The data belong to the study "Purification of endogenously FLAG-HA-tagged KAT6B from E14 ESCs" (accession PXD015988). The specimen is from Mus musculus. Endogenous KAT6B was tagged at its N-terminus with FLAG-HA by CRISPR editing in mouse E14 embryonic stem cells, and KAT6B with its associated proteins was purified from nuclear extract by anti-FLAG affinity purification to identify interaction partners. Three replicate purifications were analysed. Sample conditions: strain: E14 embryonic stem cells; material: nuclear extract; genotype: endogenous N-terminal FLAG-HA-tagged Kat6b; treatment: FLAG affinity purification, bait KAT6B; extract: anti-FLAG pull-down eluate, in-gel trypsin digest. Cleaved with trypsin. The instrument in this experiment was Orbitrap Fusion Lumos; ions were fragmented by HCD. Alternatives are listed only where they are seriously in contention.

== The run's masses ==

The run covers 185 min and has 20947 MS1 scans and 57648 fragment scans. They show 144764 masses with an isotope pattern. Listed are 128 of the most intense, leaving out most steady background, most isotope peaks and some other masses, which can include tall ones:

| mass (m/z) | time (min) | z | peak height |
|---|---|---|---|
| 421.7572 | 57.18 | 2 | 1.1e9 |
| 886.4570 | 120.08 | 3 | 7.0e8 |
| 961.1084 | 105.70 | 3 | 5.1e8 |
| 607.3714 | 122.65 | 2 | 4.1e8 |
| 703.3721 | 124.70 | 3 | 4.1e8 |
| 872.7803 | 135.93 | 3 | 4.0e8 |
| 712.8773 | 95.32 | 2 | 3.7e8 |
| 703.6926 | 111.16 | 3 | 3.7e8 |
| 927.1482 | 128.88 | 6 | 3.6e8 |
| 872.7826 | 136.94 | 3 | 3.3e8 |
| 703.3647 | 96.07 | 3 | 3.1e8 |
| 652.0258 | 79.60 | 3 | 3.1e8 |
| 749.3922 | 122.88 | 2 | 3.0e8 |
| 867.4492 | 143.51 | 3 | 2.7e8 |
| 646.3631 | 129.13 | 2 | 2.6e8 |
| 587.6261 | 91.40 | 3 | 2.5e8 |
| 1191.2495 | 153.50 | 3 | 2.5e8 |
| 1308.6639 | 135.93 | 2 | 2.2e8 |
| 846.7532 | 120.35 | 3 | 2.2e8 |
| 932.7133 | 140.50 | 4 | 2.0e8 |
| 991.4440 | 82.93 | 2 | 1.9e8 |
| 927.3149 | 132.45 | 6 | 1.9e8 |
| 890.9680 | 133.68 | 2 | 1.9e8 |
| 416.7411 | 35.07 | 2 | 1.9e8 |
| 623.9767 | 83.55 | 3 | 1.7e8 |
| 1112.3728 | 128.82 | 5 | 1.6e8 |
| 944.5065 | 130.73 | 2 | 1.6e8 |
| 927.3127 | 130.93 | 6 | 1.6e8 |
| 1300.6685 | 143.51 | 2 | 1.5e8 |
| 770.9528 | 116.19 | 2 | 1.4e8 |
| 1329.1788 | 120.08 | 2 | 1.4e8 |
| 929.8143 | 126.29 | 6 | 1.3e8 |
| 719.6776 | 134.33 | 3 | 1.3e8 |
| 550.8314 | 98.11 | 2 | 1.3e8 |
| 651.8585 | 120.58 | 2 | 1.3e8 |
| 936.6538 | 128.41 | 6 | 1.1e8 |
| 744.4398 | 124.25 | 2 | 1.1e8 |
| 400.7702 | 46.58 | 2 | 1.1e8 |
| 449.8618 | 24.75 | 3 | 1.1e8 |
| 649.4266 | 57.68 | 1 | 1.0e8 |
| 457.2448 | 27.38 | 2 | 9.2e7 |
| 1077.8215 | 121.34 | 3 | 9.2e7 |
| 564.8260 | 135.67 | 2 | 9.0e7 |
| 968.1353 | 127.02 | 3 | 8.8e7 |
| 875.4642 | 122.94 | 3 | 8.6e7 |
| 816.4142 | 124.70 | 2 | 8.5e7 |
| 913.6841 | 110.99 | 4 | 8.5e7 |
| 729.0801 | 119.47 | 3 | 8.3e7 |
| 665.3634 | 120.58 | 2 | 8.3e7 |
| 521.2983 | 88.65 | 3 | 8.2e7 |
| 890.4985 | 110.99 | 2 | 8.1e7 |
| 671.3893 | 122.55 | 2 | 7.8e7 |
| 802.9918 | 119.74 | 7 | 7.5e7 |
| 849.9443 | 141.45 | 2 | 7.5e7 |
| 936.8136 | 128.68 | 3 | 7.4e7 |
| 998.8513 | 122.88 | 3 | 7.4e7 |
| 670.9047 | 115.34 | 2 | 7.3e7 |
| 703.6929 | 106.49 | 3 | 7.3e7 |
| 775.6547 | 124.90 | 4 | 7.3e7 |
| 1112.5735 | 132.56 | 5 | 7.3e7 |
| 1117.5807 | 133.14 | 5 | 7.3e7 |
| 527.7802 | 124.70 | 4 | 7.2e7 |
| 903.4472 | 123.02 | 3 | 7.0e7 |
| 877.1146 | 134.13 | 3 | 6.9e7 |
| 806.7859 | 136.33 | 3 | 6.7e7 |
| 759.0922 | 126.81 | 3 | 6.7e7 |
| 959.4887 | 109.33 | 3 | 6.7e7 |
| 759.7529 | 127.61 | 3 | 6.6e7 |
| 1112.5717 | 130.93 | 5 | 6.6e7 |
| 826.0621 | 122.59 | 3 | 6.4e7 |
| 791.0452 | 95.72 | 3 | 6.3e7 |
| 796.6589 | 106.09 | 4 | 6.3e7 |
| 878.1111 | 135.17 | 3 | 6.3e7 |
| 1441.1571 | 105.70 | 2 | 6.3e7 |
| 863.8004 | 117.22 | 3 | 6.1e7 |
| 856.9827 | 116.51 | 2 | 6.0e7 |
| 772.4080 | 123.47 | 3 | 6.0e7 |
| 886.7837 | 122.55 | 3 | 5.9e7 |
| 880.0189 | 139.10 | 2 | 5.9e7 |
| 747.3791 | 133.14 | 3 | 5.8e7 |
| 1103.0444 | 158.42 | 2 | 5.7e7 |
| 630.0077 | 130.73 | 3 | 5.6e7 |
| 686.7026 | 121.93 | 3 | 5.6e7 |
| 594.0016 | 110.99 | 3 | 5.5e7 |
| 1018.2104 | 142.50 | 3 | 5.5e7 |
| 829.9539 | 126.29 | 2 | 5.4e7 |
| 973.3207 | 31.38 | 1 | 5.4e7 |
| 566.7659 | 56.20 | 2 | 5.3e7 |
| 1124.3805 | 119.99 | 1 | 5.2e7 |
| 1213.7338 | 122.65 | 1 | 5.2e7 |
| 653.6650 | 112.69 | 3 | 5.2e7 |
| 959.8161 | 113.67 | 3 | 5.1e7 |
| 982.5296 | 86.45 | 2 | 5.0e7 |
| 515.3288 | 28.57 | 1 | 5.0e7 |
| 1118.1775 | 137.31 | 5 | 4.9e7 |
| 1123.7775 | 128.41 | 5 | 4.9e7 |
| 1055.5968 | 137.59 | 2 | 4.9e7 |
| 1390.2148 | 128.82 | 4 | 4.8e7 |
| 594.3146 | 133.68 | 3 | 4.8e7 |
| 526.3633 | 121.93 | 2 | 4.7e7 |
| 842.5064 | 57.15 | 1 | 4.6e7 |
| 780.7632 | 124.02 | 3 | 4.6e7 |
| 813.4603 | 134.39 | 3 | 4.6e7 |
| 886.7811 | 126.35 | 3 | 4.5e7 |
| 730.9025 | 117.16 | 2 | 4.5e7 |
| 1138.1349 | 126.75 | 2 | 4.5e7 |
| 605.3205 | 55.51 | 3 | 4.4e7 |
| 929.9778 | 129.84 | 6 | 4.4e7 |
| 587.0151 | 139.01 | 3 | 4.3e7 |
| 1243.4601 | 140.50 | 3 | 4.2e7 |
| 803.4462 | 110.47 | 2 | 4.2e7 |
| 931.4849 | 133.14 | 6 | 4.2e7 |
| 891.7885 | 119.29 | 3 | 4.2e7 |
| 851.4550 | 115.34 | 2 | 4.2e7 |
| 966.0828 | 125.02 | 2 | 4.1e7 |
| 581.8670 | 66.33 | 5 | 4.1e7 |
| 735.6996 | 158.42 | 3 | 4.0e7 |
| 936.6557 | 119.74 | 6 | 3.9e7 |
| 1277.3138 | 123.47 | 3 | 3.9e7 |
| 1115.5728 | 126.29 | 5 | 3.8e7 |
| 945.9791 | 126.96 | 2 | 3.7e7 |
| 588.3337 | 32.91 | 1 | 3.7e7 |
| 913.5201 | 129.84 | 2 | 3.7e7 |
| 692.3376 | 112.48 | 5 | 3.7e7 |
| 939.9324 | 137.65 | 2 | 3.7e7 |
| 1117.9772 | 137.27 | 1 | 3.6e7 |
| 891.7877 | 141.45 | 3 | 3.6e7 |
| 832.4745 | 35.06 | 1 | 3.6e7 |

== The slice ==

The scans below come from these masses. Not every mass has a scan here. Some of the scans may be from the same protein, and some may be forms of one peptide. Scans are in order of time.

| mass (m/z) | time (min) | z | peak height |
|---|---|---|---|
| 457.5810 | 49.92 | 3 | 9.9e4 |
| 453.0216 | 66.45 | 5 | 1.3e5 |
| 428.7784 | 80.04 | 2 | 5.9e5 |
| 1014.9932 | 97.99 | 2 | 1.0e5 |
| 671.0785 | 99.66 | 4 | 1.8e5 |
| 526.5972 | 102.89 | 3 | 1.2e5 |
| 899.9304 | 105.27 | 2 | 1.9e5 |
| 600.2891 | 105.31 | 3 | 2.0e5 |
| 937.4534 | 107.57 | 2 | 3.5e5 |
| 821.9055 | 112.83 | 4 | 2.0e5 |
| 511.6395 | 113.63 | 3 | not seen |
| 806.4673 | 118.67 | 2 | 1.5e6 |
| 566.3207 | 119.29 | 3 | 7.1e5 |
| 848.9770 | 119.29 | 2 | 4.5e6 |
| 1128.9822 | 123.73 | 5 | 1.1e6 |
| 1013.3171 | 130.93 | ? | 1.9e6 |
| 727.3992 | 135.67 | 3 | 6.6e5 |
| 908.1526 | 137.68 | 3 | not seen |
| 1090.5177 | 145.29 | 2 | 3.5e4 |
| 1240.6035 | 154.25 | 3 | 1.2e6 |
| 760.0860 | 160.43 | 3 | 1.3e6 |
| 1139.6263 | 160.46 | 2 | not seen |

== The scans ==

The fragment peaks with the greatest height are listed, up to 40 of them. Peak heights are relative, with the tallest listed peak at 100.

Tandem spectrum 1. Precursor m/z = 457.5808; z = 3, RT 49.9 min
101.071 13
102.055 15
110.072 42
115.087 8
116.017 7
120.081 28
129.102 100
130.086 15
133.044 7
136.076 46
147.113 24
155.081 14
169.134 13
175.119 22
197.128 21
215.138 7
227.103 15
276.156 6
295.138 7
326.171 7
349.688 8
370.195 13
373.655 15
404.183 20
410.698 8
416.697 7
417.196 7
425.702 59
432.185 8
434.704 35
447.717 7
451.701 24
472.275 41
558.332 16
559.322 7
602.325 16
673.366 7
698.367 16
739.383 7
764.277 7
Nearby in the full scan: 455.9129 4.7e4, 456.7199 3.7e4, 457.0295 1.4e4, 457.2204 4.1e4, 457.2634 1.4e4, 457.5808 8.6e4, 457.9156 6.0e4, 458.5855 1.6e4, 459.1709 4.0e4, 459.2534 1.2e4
Candidate: KIPGYNPEPVEK
P(correct): 90%
Source protein: Nucleolar MIF4G domain-containing protein 1 (Nom1, Q3UFM5)
Fragment annotation:
Imm-E	102.06
y(1)-H2O+	129.10
y(1)-NH3+	130.09
Imm-Y	136.08
y(1)+	147.11
y(2)+	276.16
int. EPV	326.17
y(6)++	349.69
int. PGYN	432.19
y(4)+	472.28
b(5)+	559.32
b(6)+	673.37
y(6)+	698.37

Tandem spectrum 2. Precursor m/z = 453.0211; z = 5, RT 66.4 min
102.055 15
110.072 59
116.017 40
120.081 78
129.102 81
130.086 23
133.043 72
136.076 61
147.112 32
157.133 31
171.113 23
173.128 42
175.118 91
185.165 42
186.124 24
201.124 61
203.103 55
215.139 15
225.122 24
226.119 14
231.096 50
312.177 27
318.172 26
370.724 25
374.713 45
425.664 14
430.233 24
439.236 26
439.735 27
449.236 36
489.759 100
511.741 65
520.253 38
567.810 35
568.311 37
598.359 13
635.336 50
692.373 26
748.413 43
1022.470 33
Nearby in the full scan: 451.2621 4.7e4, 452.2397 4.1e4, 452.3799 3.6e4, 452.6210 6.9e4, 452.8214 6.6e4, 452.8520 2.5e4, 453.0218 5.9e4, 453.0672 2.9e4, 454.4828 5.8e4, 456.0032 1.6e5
Candidate: TPLTHLDEDC[Carbamidomethyl]VTELSVHHR picked at isotope +2
P(correct): 90%
Source protein: Maternal embryonic leucine zipper kinase (Melk, Q61846)
Fragment annotation:
Imm-E	102.06
Imm-H	110.07
Imm-C(cam)	133.04
a(2)+	171.11
int. VT-CO	173.13
y(1)+	175.12
int. VT	201.12
int. TE-CO	203.10
int. LT	215.14
y(3)++	225.12
int. TE	231.10
y(2)+	312.18
y(5)++	318.17
y(6)++	374.71
y(7)-H2O++	430.23
y(7)++	439.24
y(7)++ 13C	439.74
y(3)+	449.24
y(8)++	489.76
b(9)++	511.74
y(5)+	635.34
y(6)+	748.41
b(9)+	1022.47

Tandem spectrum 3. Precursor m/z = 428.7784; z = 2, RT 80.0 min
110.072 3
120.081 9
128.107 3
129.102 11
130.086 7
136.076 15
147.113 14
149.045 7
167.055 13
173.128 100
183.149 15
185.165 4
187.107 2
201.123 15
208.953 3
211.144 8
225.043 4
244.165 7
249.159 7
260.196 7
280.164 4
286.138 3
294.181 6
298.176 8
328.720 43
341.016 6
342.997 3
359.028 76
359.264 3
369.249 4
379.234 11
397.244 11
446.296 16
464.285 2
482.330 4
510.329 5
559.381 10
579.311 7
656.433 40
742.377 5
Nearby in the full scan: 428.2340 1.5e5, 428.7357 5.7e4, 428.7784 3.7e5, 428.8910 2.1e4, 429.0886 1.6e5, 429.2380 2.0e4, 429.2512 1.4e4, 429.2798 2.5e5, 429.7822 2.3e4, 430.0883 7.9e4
Candidate: SLPLSVLK
P(correct): 99%
Source protein: Nucleolar MIF4G domain-containing protein 1 (Nom1, Q3UFM5)
Fragment annotation:
y(1)-H2O+	129.10
y(1)-NH3+	130.09
y(1)+	147.11
a(2)+	173.13
int. LP-CO	183.15
int. SV	187.11
b(2)+	201.12
int. LP	211.14
y(2)+	260.20
b(3)-H2O+	280.16
b(3)+	298.18
y(6)++	328.72
y(3)+	359.26
int. PLSV	397.24
y(4)+	446.30
int. PLSVL	510.33
y(5)+	559.38
y(6)+	656.43

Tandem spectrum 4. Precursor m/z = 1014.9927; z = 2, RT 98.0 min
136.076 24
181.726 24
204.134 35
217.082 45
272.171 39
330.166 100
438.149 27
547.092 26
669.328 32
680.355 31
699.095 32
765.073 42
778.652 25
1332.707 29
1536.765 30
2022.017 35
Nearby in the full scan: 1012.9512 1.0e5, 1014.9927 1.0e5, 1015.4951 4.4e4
Candidate: SELVTESQM[Oxidation]QSIFTDIGK
P(correct): 60%
Other candidates: another sequence or form (confidence 40%)
Source protein: Nuclear pore complex protein Nup160 (Nup160, Q9Z0W3), if the peptide is right
Fragment annotation:
y(2)+	204.13
b(2)+	217.08
b(3)+	330.17
y(6)+	680.36

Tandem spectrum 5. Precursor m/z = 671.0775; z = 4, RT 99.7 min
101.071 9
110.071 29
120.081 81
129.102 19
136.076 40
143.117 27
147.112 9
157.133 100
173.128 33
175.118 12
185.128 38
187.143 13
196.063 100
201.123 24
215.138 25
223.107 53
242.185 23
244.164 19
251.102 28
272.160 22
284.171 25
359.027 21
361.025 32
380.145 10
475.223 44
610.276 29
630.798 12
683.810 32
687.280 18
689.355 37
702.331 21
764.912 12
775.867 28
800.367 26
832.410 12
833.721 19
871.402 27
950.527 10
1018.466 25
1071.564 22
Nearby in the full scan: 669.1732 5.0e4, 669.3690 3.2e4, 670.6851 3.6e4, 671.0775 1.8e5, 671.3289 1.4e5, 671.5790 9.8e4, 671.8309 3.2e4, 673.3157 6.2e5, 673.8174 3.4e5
Candidate: ALSLAVHC[Carbamidomethyl]VEHDAFIFALC[Carbamidomethyl]QDHK
P(correct): 90%
Source protein: Nuclear pore complex protein Nup160 (Nup160, Q9Z0W3)
Fragment annotation:
Imm-Q	101.07
Imm-H	110.07
Imm-F	120.08
y(1)-H2O+	129.10
y(1)+	147.11
a(2)+	157.13
int. LS-CO	173.13
b(2)+	185.13
int. LS	201.12
a(3)+	244.16
b(3)+	272.16
y(2)+	284.17
y(10)-H2O++	630.80
y(5)+	687.28
b(13)++	702.33
b(14)++	775.87
y(6)+	800.37
b(15)++	832.41
y(7)+	871.40
y(8)+	1018.47

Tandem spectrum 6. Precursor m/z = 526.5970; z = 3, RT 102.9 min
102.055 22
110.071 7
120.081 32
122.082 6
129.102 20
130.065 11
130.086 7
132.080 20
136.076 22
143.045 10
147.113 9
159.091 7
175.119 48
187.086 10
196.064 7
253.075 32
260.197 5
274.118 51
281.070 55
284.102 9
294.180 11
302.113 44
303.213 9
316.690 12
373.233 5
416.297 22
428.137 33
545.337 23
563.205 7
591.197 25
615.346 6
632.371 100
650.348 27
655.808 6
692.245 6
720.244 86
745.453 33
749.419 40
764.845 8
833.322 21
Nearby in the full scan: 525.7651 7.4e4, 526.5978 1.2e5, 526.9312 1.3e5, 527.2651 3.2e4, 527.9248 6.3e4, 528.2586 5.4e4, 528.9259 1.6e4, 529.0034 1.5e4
Candidate: C[Pyro-carbamidomethyl]HFYEILSEIKR
P(correct): 75%
Other candidates: another sequence or form (confidence 25%)
Source protein: Protein virilizer homolog (Virma, A2AIV2), if the peptide is right
Fragment annotation:
Imm-E	102.06
Imm-H	110.07
Imm-F	120.08
Imm-Y	136.08
y(1)+	175.12
a(2)+	253.08
b(2)+	281.07
y(2)+	303.21
y(5)++	316.69
y(6)++	373.23
y(3)+	416.30
b(3)+	428.14
y(4)+	545.34
a(4)+	563.21
b(4)+	591.20
y(5)-NH3+	615.35
y(5)+	632.37
a(5)+	692.25
b(5)+	720.24
y(6)+	745.45
b(6)+	833.32

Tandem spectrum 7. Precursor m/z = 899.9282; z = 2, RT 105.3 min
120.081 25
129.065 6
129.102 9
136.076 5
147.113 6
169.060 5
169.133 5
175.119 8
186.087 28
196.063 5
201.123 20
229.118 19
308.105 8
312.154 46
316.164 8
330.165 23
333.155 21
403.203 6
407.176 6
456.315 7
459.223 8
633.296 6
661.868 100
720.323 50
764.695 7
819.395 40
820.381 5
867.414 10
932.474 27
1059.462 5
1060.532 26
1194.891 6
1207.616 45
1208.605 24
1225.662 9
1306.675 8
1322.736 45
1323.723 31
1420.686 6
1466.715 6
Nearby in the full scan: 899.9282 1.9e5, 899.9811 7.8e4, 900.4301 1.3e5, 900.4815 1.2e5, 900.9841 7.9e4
Candidate: GQFC[Carbamidomethyl]VFQLVSTENNR
P(correct): 99%
Source protein: Nuclear pore complex protein Nup160 (Nup160, Q9Z0W3)
Fragment annotation:
Imm-F	120.08
b(2)-NH3+	169.06
y(1)+	175.12
b(2)+	186.09
int. FC[Carbamidomethyl]	308.11
b(3)+	333.16
y(3)+	403.20
int. FC[Carbamidomethyl]V	407.18
y(5)+	633.30
y(6)+	720.32
y(7)+	819.40
y(8)+	932.47
y(9)+	1060.53
y(10)+	1207.62
y(11)+	1306.68
y(12)+	1466.72

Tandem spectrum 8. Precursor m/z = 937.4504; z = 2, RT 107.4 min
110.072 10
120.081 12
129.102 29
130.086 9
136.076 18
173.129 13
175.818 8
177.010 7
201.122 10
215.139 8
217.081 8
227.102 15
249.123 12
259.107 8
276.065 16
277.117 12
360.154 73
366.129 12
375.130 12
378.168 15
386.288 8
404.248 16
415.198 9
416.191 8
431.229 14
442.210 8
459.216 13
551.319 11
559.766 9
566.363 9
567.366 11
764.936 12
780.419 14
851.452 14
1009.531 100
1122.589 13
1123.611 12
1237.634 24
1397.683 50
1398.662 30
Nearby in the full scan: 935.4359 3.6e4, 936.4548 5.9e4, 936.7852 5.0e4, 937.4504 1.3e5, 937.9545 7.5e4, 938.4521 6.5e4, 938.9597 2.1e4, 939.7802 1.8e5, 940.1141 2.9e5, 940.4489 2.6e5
Candidate: EFTVC[Carbamidomethyl]DIGTASAAFGTVK
P(correct): 99%
Source protein: Nuclear pore complex protein Nup160 (Nup160, Q9Z0W3)
Fragment annotation:
Imm-F	120.08
y(1)-H2O+	129.10
y(1)-NH3+	130.09
int. TV-CO	173.13
int. TV	201.12
a(2)+	249.12
b(2)-H2O+	259.11
int. C[Carbamidomethyl]D	276.07
b(2)+	277.12
b(3)-H2O+	360.15
int. VC[Carbamidomethyl]D	375.13
b(3)+	378.17
y(4)+	404.25
b(4)-H2O+	459.22
y(5)+	551.32
y(8)+	780.42
y(9)+	851.45
y(11)+	1009.53
y(12)+	1122.59
y(13)+	1237.63
y(14)+	1397.68

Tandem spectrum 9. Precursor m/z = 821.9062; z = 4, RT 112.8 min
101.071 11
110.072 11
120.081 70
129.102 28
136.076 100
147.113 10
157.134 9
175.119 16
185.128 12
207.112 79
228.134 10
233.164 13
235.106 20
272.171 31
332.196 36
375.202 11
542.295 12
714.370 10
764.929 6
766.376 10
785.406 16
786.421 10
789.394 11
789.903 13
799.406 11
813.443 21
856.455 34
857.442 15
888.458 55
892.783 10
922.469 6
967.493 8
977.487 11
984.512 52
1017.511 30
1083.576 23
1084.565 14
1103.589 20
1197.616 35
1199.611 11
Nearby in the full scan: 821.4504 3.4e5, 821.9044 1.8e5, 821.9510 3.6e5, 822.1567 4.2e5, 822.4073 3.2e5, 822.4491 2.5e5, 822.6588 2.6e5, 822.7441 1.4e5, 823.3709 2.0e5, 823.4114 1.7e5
Candidate: AYGETSPHTFQLDLFFNNVSKPSAPVFDR
P(correct): 60%
Other candidates: another sequence or form (confidence 40%)
Source protein: Protein virilizer homolog (Virma, A2AIV2), if the peptide is right
Fragment annotation:
Imm-Q	101.07
Imm-H	110.07
Imm-F	120.08
Imm-Y	136.08
y(1)+	175.12
a(2)+	207.11
b(2)+	235.11
y(14)++	789.39
y(14)++ 13C	789.90
y(8)+	888.46
y(23)+++	892.78
y(27)+++	1017.51
y(10)+	1103.59
Probably mixed in: LAFLNVQAAEEALPR, 2+, precursor 821.45. Ions: b(2)+ 185.13, y(2)+ 272.17, b(3)+ 332.20, y(8)+ 856.46, y(9)+ 984.51, y(10)+ 1083.58, y(11)+ 1197.62

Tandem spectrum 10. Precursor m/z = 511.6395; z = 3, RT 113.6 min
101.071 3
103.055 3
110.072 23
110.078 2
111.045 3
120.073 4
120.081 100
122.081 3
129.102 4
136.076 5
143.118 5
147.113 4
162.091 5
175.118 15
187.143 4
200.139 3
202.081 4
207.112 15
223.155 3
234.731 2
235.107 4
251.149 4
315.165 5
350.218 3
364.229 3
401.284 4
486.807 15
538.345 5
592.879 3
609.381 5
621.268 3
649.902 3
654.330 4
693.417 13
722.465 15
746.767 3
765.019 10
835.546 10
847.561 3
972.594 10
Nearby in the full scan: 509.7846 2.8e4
Candidate: FSNLVHLLAHLLR
P(correct): 99%
Source protein: Nucleolar MIF4G domain-containing protein 1 (Nom1, Q3UFM5)
Fragment annotation:
Imm-H	110.07
Imm-F	120.08
y(1)+	175.12
int. SN	202.08
a(2)+	207.11
int. HL-CO	223.16
b(2)+	235.11
int. HL	251.15
int. SNL	315.17
int. LVH	350.22
y(3)+	401.28
y(8)++	486.81
y(4)+	538.35
y(10)++	592.88
y(5)+	609.38
y(11)++	649.90
y(12)++	693.42
y(6)+	722.47
y(7)+	835.55
y(8)+	972.59

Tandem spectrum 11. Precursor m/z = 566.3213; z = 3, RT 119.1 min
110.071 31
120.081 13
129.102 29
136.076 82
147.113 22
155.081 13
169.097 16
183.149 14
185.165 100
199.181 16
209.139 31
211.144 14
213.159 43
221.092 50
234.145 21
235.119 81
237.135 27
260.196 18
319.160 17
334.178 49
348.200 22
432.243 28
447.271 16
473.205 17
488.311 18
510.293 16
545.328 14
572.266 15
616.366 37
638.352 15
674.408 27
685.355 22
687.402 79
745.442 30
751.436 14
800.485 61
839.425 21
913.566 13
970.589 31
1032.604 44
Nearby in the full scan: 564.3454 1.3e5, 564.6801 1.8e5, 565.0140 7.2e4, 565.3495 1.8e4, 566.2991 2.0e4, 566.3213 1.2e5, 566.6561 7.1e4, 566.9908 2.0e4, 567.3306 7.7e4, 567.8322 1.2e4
Candidate: LPPYDVPGIASVVELK
P(correct): 99%
Source protein: Nuclear pore complex protein Nup160 (Nup160, Q9Z0W3)
Fragment annotation:
y(1)-H2O+	129.10
Imm-Y	136.08
y(1)+	147.11
a(2)+	183.15
b(2)+	211.14
y(2)+	260.20
int. PPYD	473.21
y(4)+	488.31
y(6)+	674.41
b(6)+	685.36
y(7)+	745.44
b(8)+	839.43

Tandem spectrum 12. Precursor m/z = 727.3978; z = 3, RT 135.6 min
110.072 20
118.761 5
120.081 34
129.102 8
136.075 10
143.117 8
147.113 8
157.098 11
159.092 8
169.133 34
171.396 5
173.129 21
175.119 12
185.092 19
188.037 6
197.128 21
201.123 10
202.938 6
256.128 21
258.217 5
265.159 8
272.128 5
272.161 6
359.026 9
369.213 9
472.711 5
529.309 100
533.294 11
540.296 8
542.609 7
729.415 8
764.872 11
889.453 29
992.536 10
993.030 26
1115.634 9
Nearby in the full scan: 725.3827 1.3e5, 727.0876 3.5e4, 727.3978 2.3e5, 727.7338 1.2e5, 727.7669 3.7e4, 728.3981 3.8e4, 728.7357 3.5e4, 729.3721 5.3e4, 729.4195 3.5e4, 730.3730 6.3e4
Candidate: VPSALVTLHM[Oxidation]LLC[Carbamidomethyl]SIPLSGR
P(correct): 90%
Source protein: Protein virilizer homolog (Virma, A2AIV2)
Fragment annotation:
Imm-H	110.07
int. PS-CO	157.10
a(2)+	169.13
int. VT-CO	173.13
y(1)+	175.12
int. PS	185.09
b(2)+	197.13
int. VT	201.12
int. PSA	256.13
y(5)++	265.16
int. SAL	272.16
int. PSAL	369.21
y(5)+	529.31
b(10)++	533.29
y(7)+	729.42
y(8)+	889.45
y(18)++	992.54
y(10)+	1115.63

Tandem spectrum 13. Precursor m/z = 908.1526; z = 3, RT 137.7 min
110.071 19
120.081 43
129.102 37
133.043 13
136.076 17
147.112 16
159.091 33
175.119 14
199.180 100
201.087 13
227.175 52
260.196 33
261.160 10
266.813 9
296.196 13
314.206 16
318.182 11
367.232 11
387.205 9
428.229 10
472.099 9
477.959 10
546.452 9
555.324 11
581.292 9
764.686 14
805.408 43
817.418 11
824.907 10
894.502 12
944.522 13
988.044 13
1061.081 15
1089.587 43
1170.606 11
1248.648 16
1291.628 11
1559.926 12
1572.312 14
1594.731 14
Candidate: ILSAC[Carbamidomethyl]GFSVLLTSYTHSAVDNILLK
P(correct): 90%
Source protein: DNA replication ATP-dependent helicase/nuclease DNA2 (Dna2, Q6ZQJ5)
Fragment annotation:
Imm-H	110.07
Imm-F	120.08
y(1)-H2O+	129.10
Imm-C(cam)	133.04
Imm-Y	136.08
y(1)+	147.11
a(2)+	199.18
b(2)+	227.18
y(2)+	260.20
b(3)-H2O+	296.20
b(3)+	314.21
b(4)-H2O+	367.23
y(10)++	555.32
y(16)++	894.50
y(19)++	1061.08
y(20)++	1089.59
y(23)++	1248.65

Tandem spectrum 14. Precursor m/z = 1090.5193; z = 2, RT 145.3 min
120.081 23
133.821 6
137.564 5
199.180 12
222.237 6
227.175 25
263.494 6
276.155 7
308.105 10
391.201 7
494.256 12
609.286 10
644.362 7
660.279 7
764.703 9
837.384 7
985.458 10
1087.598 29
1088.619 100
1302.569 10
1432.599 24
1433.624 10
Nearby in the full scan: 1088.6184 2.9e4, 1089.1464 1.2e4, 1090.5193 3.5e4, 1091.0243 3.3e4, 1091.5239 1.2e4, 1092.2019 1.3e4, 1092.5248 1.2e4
Candidate: IIFC[Carbamidomethyl]TLMTSEDFLDAFEK
P(correct): 60%
Other candidates: another sequence or form (confidence 40%)
Source protein: Nucleolar MIF4G domain-containing protein 1 (Nom1, Q3UFM5), if the peptide is right
Fragment annotation:
Imm-F	120.08
a(2)+	199.18
b(2)+	227.18
y(2)+	276.16
y(4)+	494.26
y(5)+	609.29

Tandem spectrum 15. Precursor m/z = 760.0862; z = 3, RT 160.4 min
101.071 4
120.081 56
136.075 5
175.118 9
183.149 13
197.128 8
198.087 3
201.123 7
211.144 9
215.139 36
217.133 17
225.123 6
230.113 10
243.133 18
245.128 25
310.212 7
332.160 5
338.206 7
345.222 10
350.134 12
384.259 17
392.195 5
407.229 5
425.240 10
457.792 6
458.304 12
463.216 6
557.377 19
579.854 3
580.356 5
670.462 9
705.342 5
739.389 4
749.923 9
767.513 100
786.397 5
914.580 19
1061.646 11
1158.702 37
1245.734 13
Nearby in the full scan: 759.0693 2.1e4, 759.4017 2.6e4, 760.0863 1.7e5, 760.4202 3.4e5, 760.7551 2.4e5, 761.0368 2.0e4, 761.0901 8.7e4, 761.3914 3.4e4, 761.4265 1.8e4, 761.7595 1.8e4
Candidate: EILSFDVTQSPFFPIVLGIR
P(correct): 99%
Source protein: Retrotransposon-derived protein PEG10 (Peg10, Q7TN75)
Fragment annotation:
Imm-Q	101.07
Imm-F	120.08
y(1)+	175.12
int. PI-CO	183.15
int. LS	201.12
int. PI	211.14
a(2)+	215.14
int. PF-CO	217.13
b(2)-H2O+	225.12
int. TQ	230.11
b(2)+	243.13
int. PF	245.13
int. PIV	310.21
int. SPF	332.16
b(3)-H2O+	338.21
y(3)+	345.22
int. SFD	350.13
y(7)++	384.26
int. PFF	392.20
b(4)-H2O+	425.24
y(8)++	457.79
y(4)+	458.30
int. LSFD	463.22
y(5)+	557.38
y(10)++	579.85
y(6)+	670.46
b(6)+	705.34
y(7)+	767.51
b(7)-H2O+	786.40
y(8)+	914.58
y(9)+	1061.65
y(10)+	1158.70
y(11)+	1245.73

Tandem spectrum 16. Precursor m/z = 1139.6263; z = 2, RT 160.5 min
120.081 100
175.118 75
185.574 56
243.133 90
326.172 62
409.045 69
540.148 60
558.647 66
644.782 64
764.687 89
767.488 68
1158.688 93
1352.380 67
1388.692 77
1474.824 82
The same neutral mass as scan 15, in a different charge state and at about the same time. Recurring here: that scan's b(2)+, y(1)+ and y(10)+.
Candidate: EILSFDVTQSPFFPIVLGIR
P(correct): 60%
Other candidates: another sequence or form (confidence 40%)
Source protein: Retrotransposon-derived protein PEG10 (Peg10, Q7TN75), if the peptide is right
Fragment annotation:
Imm-F	120.08
y(1)+	175.12
b(2)+	243.13
y(10)+	1158.69
y(13)+	1474.82

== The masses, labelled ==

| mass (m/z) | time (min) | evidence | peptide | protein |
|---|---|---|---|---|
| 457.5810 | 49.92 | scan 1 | KIPGYNPEPVEK | Nom1 |
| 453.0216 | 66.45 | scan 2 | TPLTHLDEDC[Carbamidomethyl]VTELSVHHR picked at isotope +2 | Melk |
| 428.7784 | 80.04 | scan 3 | SLPLSVLK | Nom1 |
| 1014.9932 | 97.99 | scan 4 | SELVTESQM[Oxidation]QSIFTDIGK (uncertain) | Nup160, if the peptide is right |
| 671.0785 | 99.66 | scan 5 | ALSLAVHC[Carbamidomethyl]VEHDAFIFALC[Carbamidomethyl]QDHK | Nup160 |
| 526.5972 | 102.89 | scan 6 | C[Pyro-carbamidomethyl]HFYEILSEIKR (uncertain) | Virma, if the peptide is right |
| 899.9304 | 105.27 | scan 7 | GQFC[Carbamidomethyl]VFQLVSTENNR | Nup160 |
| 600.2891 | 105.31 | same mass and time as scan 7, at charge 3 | GQFC[Carbamidomethyl]VFQLVSTENNR | Nup160 |
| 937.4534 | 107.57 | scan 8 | EFTVC[Carbamidomethyl]DIGTASAAFGTVK | Nup160 |
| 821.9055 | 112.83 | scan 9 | AYGETSPHTFQLDLFFNNVSKPSAPVFDR (uncertain) | Virma, if the peptide is right |
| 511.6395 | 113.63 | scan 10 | FSNLVHLLAHLLR | Nom1 |
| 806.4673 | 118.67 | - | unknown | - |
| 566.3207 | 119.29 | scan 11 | LPPYDVPGIASVVELK | Nup160 |
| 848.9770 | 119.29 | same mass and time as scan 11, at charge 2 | LPPYDVPGIASVVELK | Nup160 |
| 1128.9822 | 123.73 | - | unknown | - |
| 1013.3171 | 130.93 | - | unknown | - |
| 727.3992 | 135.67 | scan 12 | VPSALVTLHM[Oxidation]LLC[Carbamidomethyl]SIPLSGR | Virma |
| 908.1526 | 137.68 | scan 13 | ILSAC[Carbamidomethyl]GFSVLLTSYTHSAVDNILLK | Dna2 |
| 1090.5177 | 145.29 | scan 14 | IIFC[Carbamidomethyl]TLMTSEDFLDAFEK (uncertain) | Nom1, if the peptide is right |
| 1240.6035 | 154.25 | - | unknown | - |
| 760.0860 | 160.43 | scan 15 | EILSFDVTQSPFFPIVLGIR | Peg10 |
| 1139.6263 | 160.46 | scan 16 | EILSFDVTQSPFFPIVLGIR (uncertain) | Peg10, if the peptide is right |

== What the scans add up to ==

- Scans 1, 3 and 10: 3 peptides of Nucleolar MIF4G domain-containing protein 1 (Nom1, Q3UFM5). These scans cover residues 556-567, 738-750 and 753-760 of its 854 residues. Scan 14 may belong here too.
- Scans 5, 7, 8 and 11: 4 peptides of Nuclear pore complex protein Nup160 (Nup160, Q9Z0W3). These scans cover residues 27-44, 209-224, 251-273 and 332-346 of its 1402 residues. Scan 4 may belong here too.